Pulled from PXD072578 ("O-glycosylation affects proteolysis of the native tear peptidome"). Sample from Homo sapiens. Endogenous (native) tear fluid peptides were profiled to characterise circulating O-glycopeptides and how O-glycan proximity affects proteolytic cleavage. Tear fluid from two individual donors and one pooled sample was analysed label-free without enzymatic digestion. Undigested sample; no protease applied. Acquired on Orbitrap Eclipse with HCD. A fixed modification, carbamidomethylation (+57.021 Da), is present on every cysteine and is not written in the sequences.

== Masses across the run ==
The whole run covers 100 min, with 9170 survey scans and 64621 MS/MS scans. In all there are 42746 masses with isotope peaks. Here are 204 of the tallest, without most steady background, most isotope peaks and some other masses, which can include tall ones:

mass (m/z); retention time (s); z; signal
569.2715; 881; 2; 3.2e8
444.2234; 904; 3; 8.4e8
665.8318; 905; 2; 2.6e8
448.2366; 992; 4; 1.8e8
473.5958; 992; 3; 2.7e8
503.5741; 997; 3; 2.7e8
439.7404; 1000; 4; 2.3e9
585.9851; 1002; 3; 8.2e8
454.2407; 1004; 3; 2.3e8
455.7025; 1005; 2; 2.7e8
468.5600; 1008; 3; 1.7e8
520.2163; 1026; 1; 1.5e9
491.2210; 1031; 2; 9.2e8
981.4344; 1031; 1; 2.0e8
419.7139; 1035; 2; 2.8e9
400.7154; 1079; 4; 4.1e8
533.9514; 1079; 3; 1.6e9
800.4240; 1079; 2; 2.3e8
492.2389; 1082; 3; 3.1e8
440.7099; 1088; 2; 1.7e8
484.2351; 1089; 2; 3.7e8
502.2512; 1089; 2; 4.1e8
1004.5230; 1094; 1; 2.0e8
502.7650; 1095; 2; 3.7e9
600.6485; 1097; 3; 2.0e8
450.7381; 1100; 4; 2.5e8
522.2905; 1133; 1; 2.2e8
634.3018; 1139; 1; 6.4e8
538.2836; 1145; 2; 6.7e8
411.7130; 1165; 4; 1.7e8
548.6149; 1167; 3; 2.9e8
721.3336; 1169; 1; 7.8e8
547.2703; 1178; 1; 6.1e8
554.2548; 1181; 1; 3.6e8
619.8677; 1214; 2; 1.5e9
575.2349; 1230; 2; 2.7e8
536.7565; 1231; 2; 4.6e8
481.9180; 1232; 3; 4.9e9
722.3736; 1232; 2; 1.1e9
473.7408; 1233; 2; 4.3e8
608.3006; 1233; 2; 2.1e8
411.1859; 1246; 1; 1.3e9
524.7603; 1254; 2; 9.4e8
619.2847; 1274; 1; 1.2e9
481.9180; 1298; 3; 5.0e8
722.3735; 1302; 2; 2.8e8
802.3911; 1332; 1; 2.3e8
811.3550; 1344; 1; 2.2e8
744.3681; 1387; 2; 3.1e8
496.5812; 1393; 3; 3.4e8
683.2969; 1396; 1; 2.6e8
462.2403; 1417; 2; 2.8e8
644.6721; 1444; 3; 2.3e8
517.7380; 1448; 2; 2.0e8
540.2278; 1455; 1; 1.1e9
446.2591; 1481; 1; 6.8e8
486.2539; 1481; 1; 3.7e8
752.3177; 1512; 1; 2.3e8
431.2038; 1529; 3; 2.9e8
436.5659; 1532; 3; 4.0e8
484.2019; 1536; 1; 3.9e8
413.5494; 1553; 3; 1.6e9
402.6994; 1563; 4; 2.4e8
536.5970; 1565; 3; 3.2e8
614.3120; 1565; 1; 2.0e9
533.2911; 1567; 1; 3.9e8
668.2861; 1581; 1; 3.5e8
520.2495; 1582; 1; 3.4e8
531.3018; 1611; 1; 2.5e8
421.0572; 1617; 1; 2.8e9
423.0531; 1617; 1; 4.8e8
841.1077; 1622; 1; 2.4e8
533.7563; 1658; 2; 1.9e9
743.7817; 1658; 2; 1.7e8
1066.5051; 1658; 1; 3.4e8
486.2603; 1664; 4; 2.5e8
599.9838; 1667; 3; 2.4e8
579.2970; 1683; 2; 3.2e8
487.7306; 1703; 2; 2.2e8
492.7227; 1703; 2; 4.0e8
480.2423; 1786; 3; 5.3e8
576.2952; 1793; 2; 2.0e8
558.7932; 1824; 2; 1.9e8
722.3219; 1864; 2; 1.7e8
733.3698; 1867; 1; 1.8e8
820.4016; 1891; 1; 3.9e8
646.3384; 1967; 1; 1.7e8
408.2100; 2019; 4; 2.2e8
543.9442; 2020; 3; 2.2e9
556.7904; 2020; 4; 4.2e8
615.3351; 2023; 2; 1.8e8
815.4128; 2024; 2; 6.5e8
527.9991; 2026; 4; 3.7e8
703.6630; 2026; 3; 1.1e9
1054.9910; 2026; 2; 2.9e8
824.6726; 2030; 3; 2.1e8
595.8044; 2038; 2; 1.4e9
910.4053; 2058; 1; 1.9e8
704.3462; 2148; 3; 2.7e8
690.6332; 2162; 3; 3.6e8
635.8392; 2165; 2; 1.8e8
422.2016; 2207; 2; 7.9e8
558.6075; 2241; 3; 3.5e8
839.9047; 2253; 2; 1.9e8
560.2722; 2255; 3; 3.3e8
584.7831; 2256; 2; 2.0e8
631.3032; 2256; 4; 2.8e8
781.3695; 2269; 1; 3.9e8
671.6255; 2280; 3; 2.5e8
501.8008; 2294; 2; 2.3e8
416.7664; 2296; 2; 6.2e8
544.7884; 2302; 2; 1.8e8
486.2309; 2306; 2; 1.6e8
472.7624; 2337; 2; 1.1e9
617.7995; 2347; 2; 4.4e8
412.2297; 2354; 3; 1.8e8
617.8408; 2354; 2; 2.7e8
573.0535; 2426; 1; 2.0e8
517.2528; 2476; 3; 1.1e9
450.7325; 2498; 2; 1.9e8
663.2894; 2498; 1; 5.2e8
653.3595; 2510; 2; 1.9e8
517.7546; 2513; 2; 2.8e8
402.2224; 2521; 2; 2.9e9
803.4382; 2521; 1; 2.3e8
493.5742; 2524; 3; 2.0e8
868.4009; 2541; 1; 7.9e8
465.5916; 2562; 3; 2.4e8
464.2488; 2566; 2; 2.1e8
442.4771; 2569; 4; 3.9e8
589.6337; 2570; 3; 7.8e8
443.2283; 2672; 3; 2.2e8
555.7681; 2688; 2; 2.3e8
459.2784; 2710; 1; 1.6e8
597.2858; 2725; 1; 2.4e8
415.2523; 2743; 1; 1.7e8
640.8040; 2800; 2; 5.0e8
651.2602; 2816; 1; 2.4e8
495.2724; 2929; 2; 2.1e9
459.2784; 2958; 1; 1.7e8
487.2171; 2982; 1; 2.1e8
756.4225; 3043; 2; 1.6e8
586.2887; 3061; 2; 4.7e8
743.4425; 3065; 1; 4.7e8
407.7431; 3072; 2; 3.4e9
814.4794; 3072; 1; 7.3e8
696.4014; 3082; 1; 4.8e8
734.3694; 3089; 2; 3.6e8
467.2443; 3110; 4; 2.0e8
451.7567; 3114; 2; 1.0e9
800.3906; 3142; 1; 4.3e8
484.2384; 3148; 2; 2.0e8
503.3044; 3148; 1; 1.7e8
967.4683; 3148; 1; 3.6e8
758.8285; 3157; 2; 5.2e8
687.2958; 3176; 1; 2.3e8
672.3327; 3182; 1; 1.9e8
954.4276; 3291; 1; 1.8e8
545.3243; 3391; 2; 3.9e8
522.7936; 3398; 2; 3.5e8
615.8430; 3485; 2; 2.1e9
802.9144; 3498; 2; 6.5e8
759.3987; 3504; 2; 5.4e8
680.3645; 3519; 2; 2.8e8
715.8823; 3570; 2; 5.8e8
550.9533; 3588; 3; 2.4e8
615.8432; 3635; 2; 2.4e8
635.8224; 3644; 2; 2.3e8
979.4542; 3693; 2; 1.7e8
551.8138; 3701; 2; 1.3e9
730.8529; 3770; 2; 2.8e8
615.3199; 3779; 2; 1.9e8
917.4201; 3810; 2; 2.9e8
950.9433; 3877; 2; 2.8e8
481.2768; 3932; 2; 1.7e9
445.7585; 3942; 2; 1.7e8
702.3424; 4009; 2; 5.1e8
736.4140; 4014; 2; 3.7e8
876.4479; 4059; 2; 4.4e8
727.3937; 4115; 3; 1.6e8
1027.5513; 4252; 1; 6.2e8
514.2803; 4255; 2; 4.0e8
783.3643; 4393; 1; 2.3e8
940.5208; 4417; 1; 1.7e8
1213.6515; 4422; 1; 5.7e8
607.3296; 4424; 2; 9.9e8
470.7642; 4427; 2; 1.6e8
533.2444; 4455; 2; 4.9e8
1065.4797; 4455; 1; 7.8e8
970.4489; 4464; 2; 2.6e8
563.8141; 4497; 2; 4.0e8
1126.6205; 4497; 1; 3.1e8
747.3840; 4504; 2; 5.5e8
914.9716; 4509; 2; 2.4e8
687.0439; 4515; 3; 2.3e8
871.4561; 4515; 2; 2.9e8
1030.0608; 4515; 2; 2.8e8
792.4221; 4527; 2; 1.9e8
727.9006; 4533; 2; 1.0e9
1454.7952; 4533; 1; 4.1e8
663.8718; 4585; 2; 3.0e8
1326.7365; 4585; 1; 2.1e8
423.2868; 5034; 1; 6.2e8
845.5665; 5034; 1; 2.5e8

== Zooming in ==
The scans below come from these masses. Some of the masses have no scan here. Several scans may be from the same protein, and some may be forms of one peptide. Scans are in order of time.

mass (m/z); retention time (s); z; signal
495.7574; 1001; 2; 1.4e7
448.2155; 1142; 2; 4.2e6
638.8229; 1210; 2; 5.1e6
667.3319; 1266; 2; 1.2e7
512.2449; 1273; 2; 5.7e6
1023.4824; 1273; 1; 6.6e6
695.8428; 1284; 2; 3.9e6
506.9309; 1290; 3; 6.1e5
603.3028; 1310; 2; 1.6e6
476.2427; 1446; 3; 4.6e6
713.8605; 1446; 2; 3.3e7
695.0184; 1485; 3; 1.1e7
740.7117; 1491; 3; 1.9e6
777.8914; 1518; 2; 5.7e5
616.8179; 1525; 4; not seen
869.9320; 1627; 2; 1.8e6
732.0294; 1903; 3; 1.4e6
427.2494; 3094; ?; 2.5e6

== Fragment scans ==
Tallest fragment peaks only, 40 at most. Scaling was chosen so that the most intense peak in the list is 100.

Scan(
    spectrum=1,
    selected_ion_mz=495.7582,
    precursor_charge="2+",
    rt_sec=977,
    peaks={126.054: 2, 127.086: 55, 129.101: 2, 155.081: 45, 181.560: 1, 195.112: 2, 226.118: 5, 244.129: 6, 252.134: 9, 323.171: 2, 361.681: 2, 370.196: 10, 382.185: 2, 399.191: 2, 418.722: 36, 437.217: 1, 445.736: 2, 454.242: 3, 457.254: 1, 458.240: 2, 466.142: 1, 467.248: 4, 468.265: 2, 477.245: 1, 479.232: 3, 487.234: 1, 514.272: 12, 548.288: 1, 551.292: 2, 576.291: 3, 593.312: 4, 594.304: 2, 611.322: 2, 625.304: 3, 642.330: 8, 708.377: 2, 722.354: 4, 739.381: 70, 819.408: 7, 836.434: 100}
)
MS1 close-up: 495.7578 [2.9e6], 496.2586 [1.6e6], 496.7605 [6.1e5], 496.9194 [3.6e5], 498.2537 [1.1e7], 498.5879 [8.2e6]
Rank 1: GPPPQGGRPQ
Assignment confidence: confident
Ions assigned:
y2+ +PQ	244.129
y4+ +GR	457.254
y5+ +G	514.272
y6+ +Q	642.330
y7+ +P	739.381
y7++	370.196
y8+ +P	836.434
y8++	418.722
y9++ +P	467.248
b2+ +GP	155.081
b3+ +P	252.134
b5+ +PQ	477.245
y2-H2O+	226.118
y6-NH3+	625.304
y7-NH3+	722.354
y7-NH3++	361.681
y8-NH3+	819.408
a2+	127.086
int. PP	195.112
int. PPQ	323.171
int. PPQGG	437.217
int. PPQGGR	593.312

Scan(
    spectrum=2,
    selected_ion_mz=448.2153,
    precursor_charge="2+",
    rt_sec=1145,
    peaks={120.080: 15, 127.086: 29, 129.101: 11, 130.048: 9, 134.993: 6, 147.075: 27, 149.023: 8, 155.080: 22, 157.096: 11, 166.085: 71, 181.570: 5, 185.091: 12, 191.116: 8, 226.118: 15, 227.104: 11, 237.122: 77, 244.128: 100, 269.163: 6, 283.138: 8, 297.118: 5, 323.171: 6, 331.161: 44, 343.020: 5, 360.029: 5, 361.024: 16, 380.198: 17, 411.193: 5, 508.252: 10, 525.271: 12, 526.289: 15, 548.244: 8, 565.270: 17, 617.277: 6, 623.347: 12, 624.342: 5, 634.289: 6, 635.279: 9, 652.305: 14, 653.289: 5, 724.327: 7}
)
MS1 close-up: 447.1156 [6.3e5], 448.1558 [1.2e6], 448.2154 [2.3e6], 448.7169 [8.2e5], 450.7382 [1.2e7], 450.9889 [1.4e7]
Rank 1: GPPQGQSPQ
Assignment confidence: confident
Ions assigned:
y1+ +Q	147.075
y2+ +P	244.128
y3+ +S	331.161
b2+ +GP	155.080
b4+ +PQ	380.198
b6+ +GQ	565.270
b7+ +S	652.305
y1-NH3+	130.048
y2-H2O+	226.118
y2-NH3+	227.104
y7-NH3+	724.327
b6-NH3+	548.244
b7-H2O+	634.289
b7-NH3+	635.279
a2+	127.086
int. SP-CO	157.096
int. SP	185.091
int. PQG	283.138
int. PPQ	323.171
int. PPQGQ	508.252

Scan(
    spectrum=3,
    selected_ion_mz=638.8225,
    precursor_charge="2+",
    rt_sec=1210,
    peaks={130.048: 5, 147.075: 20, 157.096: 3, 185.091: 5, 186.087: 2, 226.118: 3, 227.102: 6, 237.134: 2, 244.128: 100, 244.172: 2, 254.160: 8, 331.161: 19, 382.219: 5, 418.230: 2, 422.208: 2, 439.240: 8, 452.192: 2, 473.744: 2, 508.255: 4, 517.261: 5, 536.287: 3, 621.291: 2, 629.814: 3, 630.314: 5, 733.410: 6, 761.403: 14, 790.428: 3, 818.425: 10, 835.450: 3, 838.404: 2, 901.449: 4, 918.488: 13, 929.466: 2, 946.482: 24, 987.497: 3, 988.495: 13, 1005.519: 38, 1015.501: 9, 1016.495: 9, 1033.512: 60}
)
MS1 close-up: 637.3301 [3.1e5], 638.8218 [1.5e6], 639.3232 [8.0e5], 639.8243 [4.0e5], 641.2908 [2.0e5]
Relative to scan 2, the neutral mass is about 381.21 Da heavier. Recurring here: that scan's y1+, y2+ and y3+. Moved by the same mass: scan 2's b2+ to 536.287 (b5+ here), b4+ to 761.403 (b7+ here), b6+ to 946.482 (b9+ here), b7+ to 1033.512 (b10+ here).
Rank 1: RPQGPPQGQSPQ
Assignment confidence: confident
Ions assigned:
y1+ +Q	147.075
y2+ +P	244.128
y3+ +S	331.161
y8+	838.404
b2+ +RP	254.160
b3+ +Q	382.219
b4+ +G	439.240
b5+ +P	536.287
b7+ +PQ	761.403
b8+ +G	818.425
b9+ +Q	946.482
b9++	473.744
b10+ +S	1033.512
b10++	517.261
y1-NH3+	130.048
y2-H2O+	226.118
y2-NH3+	227.102
b2-NH3+	237.134
b4-NH3+	422.208
b10-H2O+	1015.501
b10-NH3+	1016.495
b10-H2O++	508.255
a7+	733.410
a8+	790.428
a9+	918.488
a10+	1005.519
precursor-H2O++	629.814
precursor-NH3++	630.314
int. SP-CO	157.096
int. SP	185.091
int. QG	186.087

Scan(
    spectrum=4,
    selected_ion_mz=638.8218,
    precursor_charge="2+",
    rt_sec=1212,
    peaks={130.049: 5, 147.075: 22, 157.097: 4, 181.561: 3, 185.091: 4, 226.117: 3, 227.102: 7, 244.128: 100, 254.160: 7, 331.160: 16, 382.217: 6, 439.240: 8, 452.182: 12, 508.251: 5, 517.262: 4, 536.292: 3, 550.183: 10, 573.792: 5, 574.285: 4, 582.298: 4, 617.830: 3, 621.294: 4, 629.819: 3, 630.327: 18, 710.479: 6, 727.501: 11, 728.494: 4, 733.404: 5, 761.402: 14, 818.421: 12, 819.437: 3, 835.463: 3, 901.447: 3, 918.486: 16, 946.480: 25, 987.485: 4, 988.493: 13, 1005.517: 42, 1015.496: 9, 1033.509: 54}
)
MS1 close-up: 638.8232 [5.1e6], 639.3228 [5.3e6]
The same precursor as scan 3 and at about the same time. The peaks in common include scan 3's b7+, b8+, b9+, b10+, b10++, y1+, y2+ and y3+.
Rank 1: RPQGPPQGQSPQ
Assignment confidence: confident
Ions assigned:
y1+ +Q	147.075
y2+ +P	244.128
y3+ +S	331.160
b2+ +RP	254.160
b3+ +Q	382.217
b4+ +G	439.240
b5+ +P	536.292
b7+ +PQ	761.402
b8+ +G	818.421
b9+ +Q	946.480
b10+ +S	1033.509
b10++	517.262
y1-NH3+	130.049
y2-H2O+	226.117
y2-NH3+	227.102
b10-H2O+	1015.496
b10-H2O++	508.251
a7+	733.404
a9+	918.486
a10+	1005.517
precursor-H2O++	629.819
int. SP-CO	157.097
int. SP	185.091

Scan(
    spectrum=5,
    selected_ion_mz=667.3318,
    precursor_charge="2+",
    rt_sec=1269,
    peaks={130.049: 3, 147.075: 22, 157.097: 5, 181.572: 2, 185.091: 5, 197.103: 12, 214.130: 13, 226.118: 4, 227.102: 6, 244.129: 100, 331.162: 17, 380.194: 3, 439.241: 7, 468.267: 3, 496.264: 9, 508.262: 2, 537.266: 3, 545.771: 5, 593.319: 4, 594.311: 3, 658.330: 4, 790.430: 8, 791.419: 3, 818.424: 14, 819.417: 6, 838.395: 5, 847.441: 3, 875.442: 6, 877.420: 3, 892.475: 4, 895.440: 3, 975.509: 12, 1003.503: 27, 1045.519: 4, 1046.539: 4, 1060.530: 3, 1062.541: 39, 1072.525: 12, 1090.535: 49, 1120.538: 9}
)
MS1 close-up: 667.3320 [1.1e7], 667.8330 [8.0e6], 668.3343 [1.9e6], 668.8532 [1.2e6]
Compared with scan 3, the neutral mass is about 57.02 Da heavier. The peaks in common include that scan's y1+, y2+, y3+ and y8+. Shifted by that mass: that scan's b3+ to 439.241 (b4+ here), b4+ to 496.264 (b5+ here), b5+ to 593.319 (b6+ here), b7+ to 818.424 (b8+ here), b8+ to 875.442 (b9+ here).
Rank 1: GRPQGPPQGQSPQ
Assignment confidence: confident
Ions assigned:
y1+ +Q	147.075
y2+ +P	244.129
y3+ +S	331.162
y8+	838.395
y9+ +G	895.440
y11+ +PQ	1120.538
b2+ +GR	214.130
b4+ +PQ	439.241
b5+ +G	496.264
b6+ +P	593.319
b8+ +PQ	818.424
b9+ +G	875.442
b10+ +Q	1003.503
b11+ +S	1090.535
b11++	545.771
y1-NH3+	130.049
y2-H2O+	226.118
y2-NH3+	227.102
y9-H2O+	877.420
b2-NH3+	197.103
b11-H2O+	1072.525
b11-NH3++	537.266
a5+	468.267
a8+	790.430
a10+	975.509
a11+	1062.541
precursor-H2O++	658.330
int. SP-CO	157.097
int. SP	185.091
int. PQGP	380.194

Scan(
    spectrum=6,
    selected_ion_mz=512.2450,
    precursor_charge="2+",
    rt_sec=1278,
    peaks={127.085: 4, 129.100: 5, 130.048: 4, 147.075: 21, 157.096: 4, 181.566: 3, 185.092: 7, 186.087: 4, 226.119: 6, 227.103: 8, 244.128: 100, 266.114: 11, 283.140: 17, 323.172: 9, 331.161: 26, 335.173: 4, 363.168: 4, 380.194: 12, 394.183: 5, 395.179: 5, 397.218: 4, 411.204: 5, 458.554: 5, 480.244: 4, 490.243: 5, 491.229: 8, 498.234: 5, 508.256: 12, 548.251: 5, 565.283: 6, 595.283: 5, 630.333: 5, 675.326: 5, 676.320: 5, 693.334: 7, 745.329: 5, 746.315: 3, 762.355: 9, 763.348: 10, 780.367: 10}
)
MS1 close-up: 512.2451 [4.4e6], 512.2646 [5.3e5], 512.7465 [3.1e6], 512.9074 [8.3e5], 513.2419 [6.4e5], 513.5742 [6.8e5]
Against scan 2, this peptide measures about 128.06 Da heavier. The peaks in common include that scan's y1+, y2+ and y3+. Shifted by that mass: scan 2's b2+ to 283.140 (b3+ here), b4+ to 508.256 (b5+ here), b6+ to 693.334 (b7+ here), b7+ to 780.367 (b8+ here).
Rank 1: QGPPQGQSPQ
Assignment confidence: confident
Ions assigned:
y1+ +Q	147.075
y2+ +P	244.128
y3+ +S	331.161
b2+ +QG	186.087
b3+ +P	283.140
b4+ +P	380.194
b5+ +Q	508.256
b6+ +G	565.283
b7+ +Q	693.334
b8+ +S	780.367
y1-NH3+	130.048
y2-H2O+	226.119
y2-NH3+	227.103
y5-H2O+	498.234
b3-NH3+	266.114
b4-NH3+	363.168
b5-H2O+	490.243
b5-NH3+	491.229
b6-NH3+	548.251
b7-H2O+	675.326
b8-H2O+	762.355
b8-NH3+	763.348
int. SP-CO	157.096
int. SP	185.092
int. PPQ	323.172
int. PPQGQS	595.283

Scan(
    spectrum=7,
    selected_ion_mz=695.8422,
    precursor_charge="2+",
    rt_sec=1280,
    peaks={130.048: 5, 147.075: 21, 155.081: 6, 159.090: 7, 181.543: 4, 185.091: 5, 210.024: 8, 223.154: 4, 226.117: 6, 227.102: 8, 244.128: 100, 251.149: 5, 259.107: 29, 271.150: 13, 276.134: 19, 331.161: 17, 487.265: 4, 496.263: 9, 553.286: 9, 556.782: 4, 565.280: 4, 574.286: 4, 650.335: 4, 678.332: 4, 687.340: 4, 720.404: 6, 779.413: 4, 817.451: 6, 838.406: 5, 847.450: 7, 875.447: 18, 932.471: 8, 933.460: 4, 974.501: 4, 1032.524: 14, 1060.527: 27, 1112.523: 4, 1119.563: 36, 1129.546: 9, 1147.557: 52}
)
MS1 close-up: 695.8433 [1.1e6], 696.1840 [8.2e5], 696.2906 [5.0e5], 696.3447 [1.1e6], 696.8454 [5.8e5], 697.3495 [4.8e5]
Against scan 5, the neutral mass is about 57.02 Da heavier. Recurring here: scan 5's y1+, y2+, y3+ and y8+. Moved by the same mass: that scan's b2+ to 271.150 (b3+ here), b4+ to 496.263 (b5+ here), b5+ to 553.286 (b6+ here), b6+ to 650.335 (b7+ here), b8+ to 875.447 (b9+ here).
Rank 1: GGRPQGPPQGQSPQ
Assignment confidence: confident
Ions assigned:
y1+ +Q	147.075
y2+ +P	244.128
y3+ +S	331.161
y8+	838.406
b3+ +GGR	271.150
b5+ +PQ	496.263
b6+ +G	553.286
b7+ +P	650.335
b9+ +PQ	875.447
b10+ +G	932.471
b11+ +Q	1060.527
b12+ +S	1147.557
b12++	574.286
y1-NH3+	130.048
y2-H2O+	226.117
y2-NH3+	227.102
b12-H2O+	1129.546
b12-H2O++	565.280
a9+	847.450
a12+	1119.563
precursor-NH3++	687.340
int. GP	155.081
int. SP	185.091

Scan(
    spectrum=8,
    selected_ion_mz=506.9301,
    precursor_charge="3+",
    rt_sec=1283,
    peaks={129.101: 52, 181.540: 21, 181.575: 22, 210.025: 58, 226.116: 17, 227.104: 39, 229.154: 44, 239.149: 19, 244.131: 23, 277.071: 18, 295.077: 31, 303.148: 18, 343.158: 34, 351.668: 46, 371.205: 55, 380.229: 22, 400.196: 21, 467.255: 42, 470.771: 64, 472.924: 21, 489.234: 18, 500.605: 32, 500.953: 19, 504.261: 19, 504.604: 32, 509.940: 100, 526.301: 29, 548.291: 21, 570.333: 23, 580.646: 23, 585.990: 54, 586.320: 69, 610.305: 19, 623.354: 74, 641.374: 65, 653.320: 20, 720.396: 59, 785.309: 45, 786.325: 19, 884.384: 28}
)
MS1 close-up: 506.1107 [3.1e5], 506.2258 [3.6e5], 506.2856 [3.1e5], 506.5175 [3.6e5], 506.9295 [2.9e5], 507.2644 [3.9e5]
Rank 1: GHQQGPPPPPPGKPQ
Assignment confidence: probable
Ions assigned:
y2+ +PQ	244.131
y5+ +PGK	526.301
y6+ +P	623.354
y7+ +P	720.396
b6++	303.148
b7++ +P	351.668
b8++ +P	400.196
y2-NH3+	227.104
b7-NH3++	343.158
int. PPGK	380.229

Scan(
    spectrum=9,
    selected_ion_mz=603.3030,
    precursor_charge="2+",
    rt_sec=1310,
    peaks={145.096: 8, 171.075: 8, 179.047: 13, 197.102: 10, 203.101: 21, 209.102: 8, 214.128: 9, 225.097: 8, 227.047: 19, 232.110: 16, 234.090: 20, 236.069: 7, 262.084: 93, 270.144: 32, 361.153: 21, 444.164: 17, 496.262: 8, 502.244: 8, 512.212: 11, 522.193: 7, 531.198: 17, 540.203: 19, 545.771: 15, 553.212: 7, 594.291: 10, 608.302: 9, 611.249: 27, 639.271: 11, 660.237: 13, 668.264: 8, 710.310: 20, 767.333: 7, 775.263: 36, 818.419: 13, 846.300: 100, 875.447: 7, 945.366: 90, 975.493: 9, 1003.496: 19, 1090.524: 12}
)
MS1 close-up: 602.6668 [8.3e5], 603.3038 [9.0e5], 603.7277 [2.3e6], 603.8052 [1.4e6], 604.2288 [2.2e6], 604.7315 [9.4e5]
Compared with scan 5, the neutral mass is about 128.06 Da lighter. Recurring here: scan 5's b2+, b5+, b8+, b9+, b10+, b11+ and b11++. Moved by the same mass: that scan's y3+ to 203.101 (y2+ here).
Rank 1: GRPQGPPQGQSP
Assignment confidence: confident
Ions assigned:
y2+ +SP	203.101
b2+ +GR	214.128
b5+ +PQG	496.262
b8+ +PPQ	818.419
b9+ +G	875.447
b10+ +Q	1003.496
b10++	502.244
b11+ +S	1090.524
b11++	545.771
b2-NH3+	197.102
precursor-H2O++	594.291
Probable co-eluting peptide: TCVADESHAGC [z=2] - y1+ 179.047, y2+ 236.069, b2+ 262.084, b3+ 361.153, y4+ 444.164, y5+ 531.198, y6+ 660.237, y7+ 775.263, y8+ 846.300, y9+ 945.366

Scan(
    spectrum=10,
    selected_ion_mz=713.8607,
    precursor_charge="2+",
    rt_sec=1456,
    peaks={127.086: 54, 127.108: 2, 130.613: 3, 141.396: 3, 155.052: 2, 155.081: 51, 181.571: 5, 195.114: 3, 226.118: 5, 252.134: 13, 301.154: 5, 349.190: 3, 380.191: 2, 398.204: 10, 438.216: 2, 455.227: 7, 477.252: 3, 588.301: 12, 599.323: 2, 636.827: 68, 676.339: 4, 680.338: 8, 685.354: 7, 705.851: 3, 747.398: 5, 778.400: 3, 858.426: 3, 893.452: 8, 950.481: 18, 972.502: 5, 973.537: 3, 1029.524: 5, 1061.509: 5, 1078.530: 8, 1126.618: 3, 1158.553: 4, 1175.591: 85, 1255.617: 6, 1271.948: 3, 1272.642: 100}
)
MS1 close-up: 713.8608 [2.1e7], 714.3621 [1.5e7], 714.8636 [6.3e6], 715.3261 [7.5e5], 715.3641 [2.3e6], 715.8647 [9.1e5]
Relative to scan 1, the neutral mass is about 436.20 Da heavier. Shared peaks include that scan's b2+, b3+ and b5+. Shifted by that mass: scan 1's y2+ to 680.338 (y7+ here), y4+ to 893.452 (y9+ here), y5+ to 950.481 (y10+ here), y6+ to 1078.530 (y11+ here), y7+ to 1175.591 (y12+ here).
Rank 1: GPPPQGGRPQGPPQG
Assignment confidence: confident
Ions assigned:
y3+ +PQG	301.154
y4+ +P	398.204
y5+ +G	455.227
y7+ +PQ	680.338
y9+ +GR	893.452
y10+ +G	950.481
y11+ +Q	1078.530
y12+ +P	1175.591
y12++	588.301
y13+ +P	1272.642
y13++	636.827
y14++ +P	685.354
b2+ +GP	155.081
b3+ +P	252.134
b4+ +P	349.190
b5+ +Q	477.252
b8+ +GGR	747.398
b10+ +PQ	972.502
b11+ +G	1029.524
b14++ +PPQ	676.339
y4-H2O+	380.191
y11-NH3+	1061.509
y12-NH3+	1158.553
y13-NH3+	1255.617
a2+	127.086
int. PP	195.114
int. PQ	226.118

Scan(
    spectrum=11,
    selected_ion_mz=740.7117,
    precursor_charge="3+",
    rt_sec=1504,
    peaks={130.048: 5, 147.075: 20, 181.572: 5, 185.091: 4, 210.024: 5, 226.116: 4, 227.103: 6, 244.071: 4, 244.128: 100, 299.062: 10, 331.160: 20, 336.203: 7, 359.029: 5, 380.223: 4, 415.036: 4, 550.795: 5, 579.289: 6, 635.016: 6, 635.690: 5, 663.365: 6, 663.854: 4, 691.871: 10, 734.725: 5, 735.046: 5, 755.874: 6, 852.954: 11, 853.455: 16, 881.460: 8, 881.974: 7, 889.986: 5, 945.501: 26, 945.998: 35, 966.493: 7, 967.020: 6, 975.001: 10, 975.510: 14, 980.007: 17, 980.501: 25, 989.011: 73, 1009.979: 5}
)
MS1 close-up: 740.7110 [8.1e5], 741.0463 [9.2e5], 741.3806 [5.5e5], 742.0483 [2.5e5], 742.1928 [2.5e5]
Against scan 7, this peptide measures about 829.44 Da heavier. Shared peaks include that scan's y1+, y2+ and y3+. Shifted by that mass, divided by the ion's charge: scan 7's b12++ to 989.011 (b20++ here).
Rank 1: KPQGPPPQGGRPQGPPQGQSPQ
Assignment confidence: probable
Ions assigned:
y1+ +Q	147.075
y2+ +P	244.128
y3+ +S	331.160
b11++	550.795
b13++ +PQ	663.365
b14++ +G	691.871
b17++ +PPQ	852.954
b18++ +G	881.460
b19++ +Q	945.501
b20++ +S	989.011
y1-NH3+	130.048
y2-NH3+	227.103
b3-H2O+	336.203
b20-H2O++	980.007
b20-NH3++	980.501
precursor-H2O+++	734.725
precursor-NH3+++	735.046
int. SP	185.091
b17++ 13C	853.455
b19++ 13C	945.998

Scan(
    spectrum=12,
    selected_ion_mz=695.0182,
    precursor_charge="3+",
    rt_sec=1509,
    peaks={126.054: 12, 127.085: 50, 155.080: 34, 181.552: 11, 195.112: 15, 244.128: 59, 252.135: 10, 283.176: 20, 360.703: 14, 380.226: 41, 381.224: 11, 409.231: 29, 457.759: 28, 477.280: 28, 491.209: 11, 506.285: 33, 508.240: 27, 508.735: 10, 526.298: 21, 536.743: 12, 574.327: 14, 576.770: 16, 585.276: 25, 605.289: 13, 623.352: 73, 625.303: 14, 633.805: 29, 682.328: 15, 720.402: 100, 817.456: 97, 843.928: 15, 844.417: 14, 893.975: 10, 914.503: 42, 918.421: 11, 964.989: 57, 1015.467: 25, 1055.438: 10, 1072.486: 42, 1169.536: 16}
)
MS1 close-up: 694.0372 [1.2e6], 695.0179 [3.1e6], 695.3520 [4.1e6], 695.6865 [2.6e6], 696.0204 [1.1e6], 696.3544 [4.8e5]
Compared with scan 8, the neutral mass is about 564.26 Da heavier. Shared peaks include that scan's y2+, y5+, y6+ and y7+. Moved by the same mass, divided by the ion's charge: scan 8's b6++ to 585.276 (b12++ here), b7++ to 633.805 (b13++ here), b8++ to 682.328 (b14++ here).
Rank 1: GPPQQGGHQQGPPPPPPGKPQ
Assignment confidence: confident
Ions assigned:
y2+ +PQ	244.128
y5+ +PGK	526.298
y6+ +P	623.352
y7+ +P	720.402
y7++	360.703
y8+ +P	817.456
y8++	409.231
y9+ +P	914.503
y9++	457.759
y10++ +P	506.285
y19++	964.989
b2+ +GP	155.080
b3+ +P	252.135
b10+	1015.467
b10++	508.240
b11+ +G	1072.486
b11++	536.743
b12+ +P	1169.536
b12++	585.276
b13++ +P	633.805
b14++ +P	682.328
y17-NH3++	843.928
b12-NH3++	576.770
a2+	127.085
int. PP	195.112
int. PGK	283.176
int. PPGK	380.226
int. PPPGK	477.280

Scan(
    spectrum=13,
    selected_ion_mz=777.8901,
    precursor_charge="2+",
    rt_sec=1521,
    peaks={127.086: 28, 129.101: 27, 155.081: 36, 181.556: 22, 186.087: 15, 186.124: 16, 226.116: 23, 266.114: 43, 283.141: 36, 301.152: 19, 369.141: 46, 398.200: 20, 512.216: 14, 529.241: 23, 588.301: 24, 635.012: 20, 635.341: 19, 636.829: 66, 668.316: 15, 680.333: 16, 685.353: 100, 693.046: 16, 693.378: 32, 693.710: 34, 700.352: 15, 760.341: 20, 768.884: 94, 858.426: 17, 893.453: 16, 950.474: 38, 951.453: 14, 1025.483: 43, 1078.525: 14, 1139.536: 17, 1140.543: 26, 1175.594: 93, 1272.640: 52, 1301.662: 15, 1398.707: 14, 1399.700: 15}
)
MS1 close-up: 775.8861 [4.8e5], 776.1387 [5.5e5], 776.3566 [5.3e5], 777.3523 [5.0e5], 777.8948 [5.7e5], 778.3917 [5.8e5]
Against scan 10, this peptide measures about 128.06 Da heavier. Shared peaks include scan 10's y9+, y10+, y11+, y12+, y12++, y13+, y13++ and y14++. Moved by the same mass: that scan's b2+ to 283.141 (b3+ here).
Rank 1: QGPPPQGGRPQGPPQG
Assignment confidence: confident
Ions assigned:
y3+ +PQG	301.152
y4+ +P	398.200
y7+ +PQG	680.333
y9+ +GR	893.453
y10+ +G	950.474
y11+ +Q	1078.525
y12+ +P	1175.594
y12++	588.301
y13+ +P	1272.640
y13++	636.829
y14++ +P	685.353
b2+ +QG	186.087
b3+ +P	283.141
b3-NH3+	266.114
b9-NH3+	858.426
b12-NH3+	1140.543
precursor-H2O++	768.884
int. GP-CO	127.086
int. GP	155.081
int. PQ	226.116

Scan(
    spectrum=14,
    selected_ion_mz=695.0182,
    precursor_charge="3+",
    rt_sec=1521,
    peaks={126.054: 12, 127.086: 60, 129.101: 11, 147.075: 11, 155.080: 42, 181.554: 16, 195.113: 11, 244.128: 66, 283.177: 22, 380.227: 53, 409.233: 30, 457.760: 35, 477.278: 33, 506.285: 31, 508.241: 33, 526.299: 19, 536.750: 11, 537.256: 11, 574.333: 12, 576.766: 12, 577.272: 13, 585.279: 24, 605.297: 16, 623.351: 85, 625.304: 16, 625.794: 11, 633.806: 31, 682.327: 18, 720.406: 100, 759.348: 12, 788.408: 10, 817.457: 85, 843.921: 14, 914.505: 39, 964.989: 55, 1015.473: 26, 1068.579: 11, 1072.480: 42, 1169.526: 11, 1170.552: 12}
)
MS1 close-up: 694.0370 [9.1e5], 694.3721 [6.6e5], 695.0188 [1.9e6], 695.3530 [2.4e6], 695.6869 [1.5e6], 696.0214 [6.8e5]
Same precursor as scan 12 and at about the same time. Recurring here: that scan's y6+, y7+, y8+, y8++, y9+, y9++, y10++ and y19++.
Rank 1: GPPQQGGHQQGPPPPPPGKPQ
Assignment confidence: confident
Ions assigned:
y1+ +Q	147.075
y2+ +P	244.128
y5+ +PGK	526.299
y6+ +P	623.351
y7+ +P	720.406
y8+ +P	817.457
y8++	409.233
y9+ +P	914.505
y9++	457.760
y10++ +P	506.285
y11+ +G	1068.579
y16++	788.408
y19++ +PQQ	964.989
b2+ +GP	155.080
b8+	759.348
b10+ +QQ	1015.473
b10++	508.241
b11+ +G	1072.480
b11++	536.750
b12+ +P	1169.526
b12++	585.279
b13++ +P	633.806
b14++ +P	682.327
y17-NH3++	843.921
b12-NH3++	576.766
a2+	127.086
int. PP	195.113
int. PGK	283.177
int. PPGK	380.227
int. PPPPGK	574.333
b11++ 13C	537.256
b12-NH3++ 13C	577.272

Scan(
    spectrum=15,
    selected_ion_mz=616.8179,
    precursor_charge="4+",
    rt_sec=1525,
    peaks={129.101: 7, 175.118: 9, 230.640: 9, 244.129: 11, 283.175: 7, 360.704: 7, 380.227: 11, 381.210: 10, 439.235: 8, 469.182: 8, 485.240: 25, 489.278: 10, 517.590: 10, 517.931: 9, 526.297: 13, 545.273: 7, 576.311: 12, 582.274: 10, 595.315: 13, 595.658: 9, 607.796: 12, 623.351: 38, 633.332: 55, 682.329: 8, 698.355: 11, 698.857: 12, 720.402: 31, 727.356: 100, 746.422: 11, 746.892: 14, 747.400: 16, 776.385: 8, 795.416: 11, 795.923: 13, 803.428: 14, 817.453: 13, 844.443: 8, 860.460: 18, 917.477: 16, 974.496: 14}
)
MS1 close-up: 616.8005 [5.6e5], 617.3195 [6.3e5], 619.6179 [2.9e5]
Relative to scan 12, the neutral mass is about 381.21 Da heavier. Shared peaks include scan 12's y2+, y5+, y6+, y7+, y7++ and y8+. Shifted by that mass, divided by the ion's charge: that scan's b10++ to 698.857 (b13++ here), b11++ to 727.356 (b14++ here).
Rank 1: RPQGPPQQGGHQQGPPPPPPGKPQ
Assignment confidence: probable
Ions assigned:
y2+ +PQ	244.129
y5+ +PGK	526.297
y6+ +P	623.351
y7+ +P	720.402
y7++	360.704
y8+ +P	817.453
b4+	439.235
b7++ +PPQ	381.210
b13++	698.857
b14++ +G	727.356
b14+++	485.240
b15+++ +P	517.590
b21+++	698.355
int. PGK	283.175
int. PPGK	380.227

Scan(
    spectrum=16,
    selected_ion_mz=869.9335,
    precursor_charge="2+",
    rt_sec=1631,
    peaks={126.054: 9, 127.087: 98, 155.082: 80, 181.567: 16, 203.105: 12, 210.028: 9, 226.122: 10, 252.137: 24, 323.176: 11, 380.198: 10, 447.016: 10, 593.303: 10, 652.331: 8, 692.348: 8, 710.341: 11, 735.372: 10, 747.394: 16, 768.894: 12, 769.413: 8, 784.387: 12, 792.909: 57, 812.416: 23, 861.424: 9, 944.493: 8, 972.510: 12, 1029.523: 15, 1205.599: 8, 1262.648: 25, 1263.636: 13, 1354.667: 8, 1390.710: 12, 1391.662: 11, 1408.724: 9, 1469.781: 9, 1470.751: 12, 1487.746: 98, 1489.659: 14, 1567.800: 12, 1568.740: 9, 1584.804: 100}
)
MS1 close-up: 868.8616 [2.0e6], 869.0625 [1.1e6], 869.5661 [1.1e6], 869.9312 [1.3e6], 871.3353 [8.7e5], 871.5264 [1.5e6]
Compared with scan 10, this peptide measures about 312.15 Da heavier. Recurring here: scan 10's b2+, b3+, b8+, b10+ and b11+. Moved by the same mass: that scan's y4+ to 710.341 (y7+ here), y9+ to 1205.599 (y12+ here), y10+ to 1262.648 (y13+ here), y12+ to 1487.746 (y15+ here), y13+ to 1584.804 (y16+ here).
Rank 1: GPPPQGGRPQGPPQGQSP
Assignment confidence: confident
Ions assigned:
y2+ +SP	203.105
y7+	710.341
y12+	1205.599
y13+ +G	1262.648
y14+ +Q	1390.710
y15+ +P	1487.746
y16+ +P	1584.804
y16++	792.909
b2+ +GP	155.082
b3+ +P	252.137
b8+	747.394
b10+ +PQ	972.510
b11+ +G	1029.523
b15+	1408.724
b16++ +Q	768.894
b17++ +S	812.416
y7-H2O+	692.348
y15-NH3+	1470.751
y15-H2O++	735.372
y16-NH3+	1567.800
y16-NH3++	784.387
b15-NH3+	1391.662
a2+	127.087
precursor-NH3++	861.424
int. PQ	226.122
int. PPQ	323.176
int. PPQG	380.198

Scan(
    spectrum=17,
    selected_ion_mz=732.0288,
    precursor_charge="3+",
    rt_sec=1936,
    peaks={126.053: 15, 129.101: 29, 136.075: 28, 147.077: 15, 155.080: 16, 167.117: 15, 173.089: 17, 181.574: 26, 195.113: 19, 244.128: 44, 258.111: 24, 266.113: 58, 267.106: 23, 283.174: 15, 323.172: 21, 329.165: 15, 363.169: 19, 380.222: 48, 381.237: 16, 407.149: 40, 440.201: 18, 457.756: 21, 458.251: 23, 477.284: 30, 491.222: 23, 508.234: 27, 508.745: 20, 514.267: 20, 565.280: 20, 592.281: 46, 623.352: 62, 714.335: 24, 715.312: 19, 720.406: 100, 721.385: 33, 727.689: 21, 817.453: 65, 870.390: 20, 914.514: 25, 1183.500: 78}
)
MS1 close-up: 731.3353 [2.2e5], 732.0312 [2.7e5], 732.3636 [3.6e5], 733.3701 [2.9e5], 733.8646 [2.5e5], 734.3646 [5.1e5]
Compared with scan 12, the neutral mass is about 111.03 Da heavier. Recurring here: scan 12's y2+, y6+, y7+, y8+, y9+ and y9++. Shifted by that mass: that scan's b2+ to 266.113 (b3+ here), b3+ to 363.169 (b4+ here), b11+ to 1183.500 (b12+ here).
Rank 1: [-17.0265]-QGPPQQGGHQQGPPPPPPGKPQ
Assignment confidence: confident
Ions assigned:
y1+ +Q	147.077
y2+ +P	244.128
y6+	623.352
y7+ +P	720.406
y8+ +P	817.453
y9+ +P	914.514
y9++	457.756
b3+ +[-17.0265]-QGP	266.113
b4+ +P	363.169
b5+ +Q	491.222
b9+	870.390
b12+ +QQG	1183.500
b8-H2O+	715.312
int. GP	155.080
int. PP-CO	167.117
int. PP	195.113
int. PGK	283.174
int. PPQ	323.172
int. PPPGK	477.284

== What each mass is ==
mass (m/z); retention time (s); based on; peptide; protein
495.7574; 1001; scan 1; GPPPQGGRPQ; PRH1
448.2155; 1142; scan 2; GPPQGQSPQ; PRH1
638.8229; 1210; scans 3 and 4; RPQGPPQGQSPQ; PRH1
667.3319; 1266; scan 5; GRPQGPPQGQSPQ; PRH1
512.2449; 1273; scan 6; QGPPQGQSPQ; PRH1
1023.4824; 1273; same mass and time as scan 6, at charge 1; QGPPQGQSPQ; PRH1
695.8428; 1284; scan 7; GGRPQGPPQGQSPQ; PRH1
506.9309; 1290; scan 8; GHQQGPPPPPPGKPQ; PRH1
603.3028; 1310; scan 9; GRPQGPPQGQSP; PRH1
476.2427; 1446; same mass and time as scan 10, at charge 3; GPPPQGGRPQGPPQG; PRH1
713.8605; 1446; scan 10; GPPPQGGRPQGPPQG; PRH1
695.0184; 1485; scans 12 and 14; GPPQQGGHQQGPPPPPPGKPQ; PRH1
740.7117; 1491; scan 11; KPQGPPPQGGRPQGPPQGQSPQ; PRH1
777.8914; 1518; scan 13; QGPPPQGGRPQGPPQG; PRH1
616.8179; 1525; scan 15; RPQGPPQQGGHQQGPPPPPPGKPQ; PRH1
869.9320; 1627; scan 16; GPPPQGGRPQGPPQGQSP; PRH1
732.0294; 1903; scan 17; [-17.0265]-QGPPQQGGHQQGPPPPPPGKPQ; PRH1
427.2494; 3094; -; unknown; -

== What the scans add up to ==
- Scans 1, 2, 3, 4, 5, 6, 7, 8, 9, 10, 11, 12, 13, 14, 15, 16 and 17: 15 peptides of Salivary acidic proline-rich phosphoprotein 1/2 (PRH1, P02810). These scans cover residues 124-166 of its 166 residues.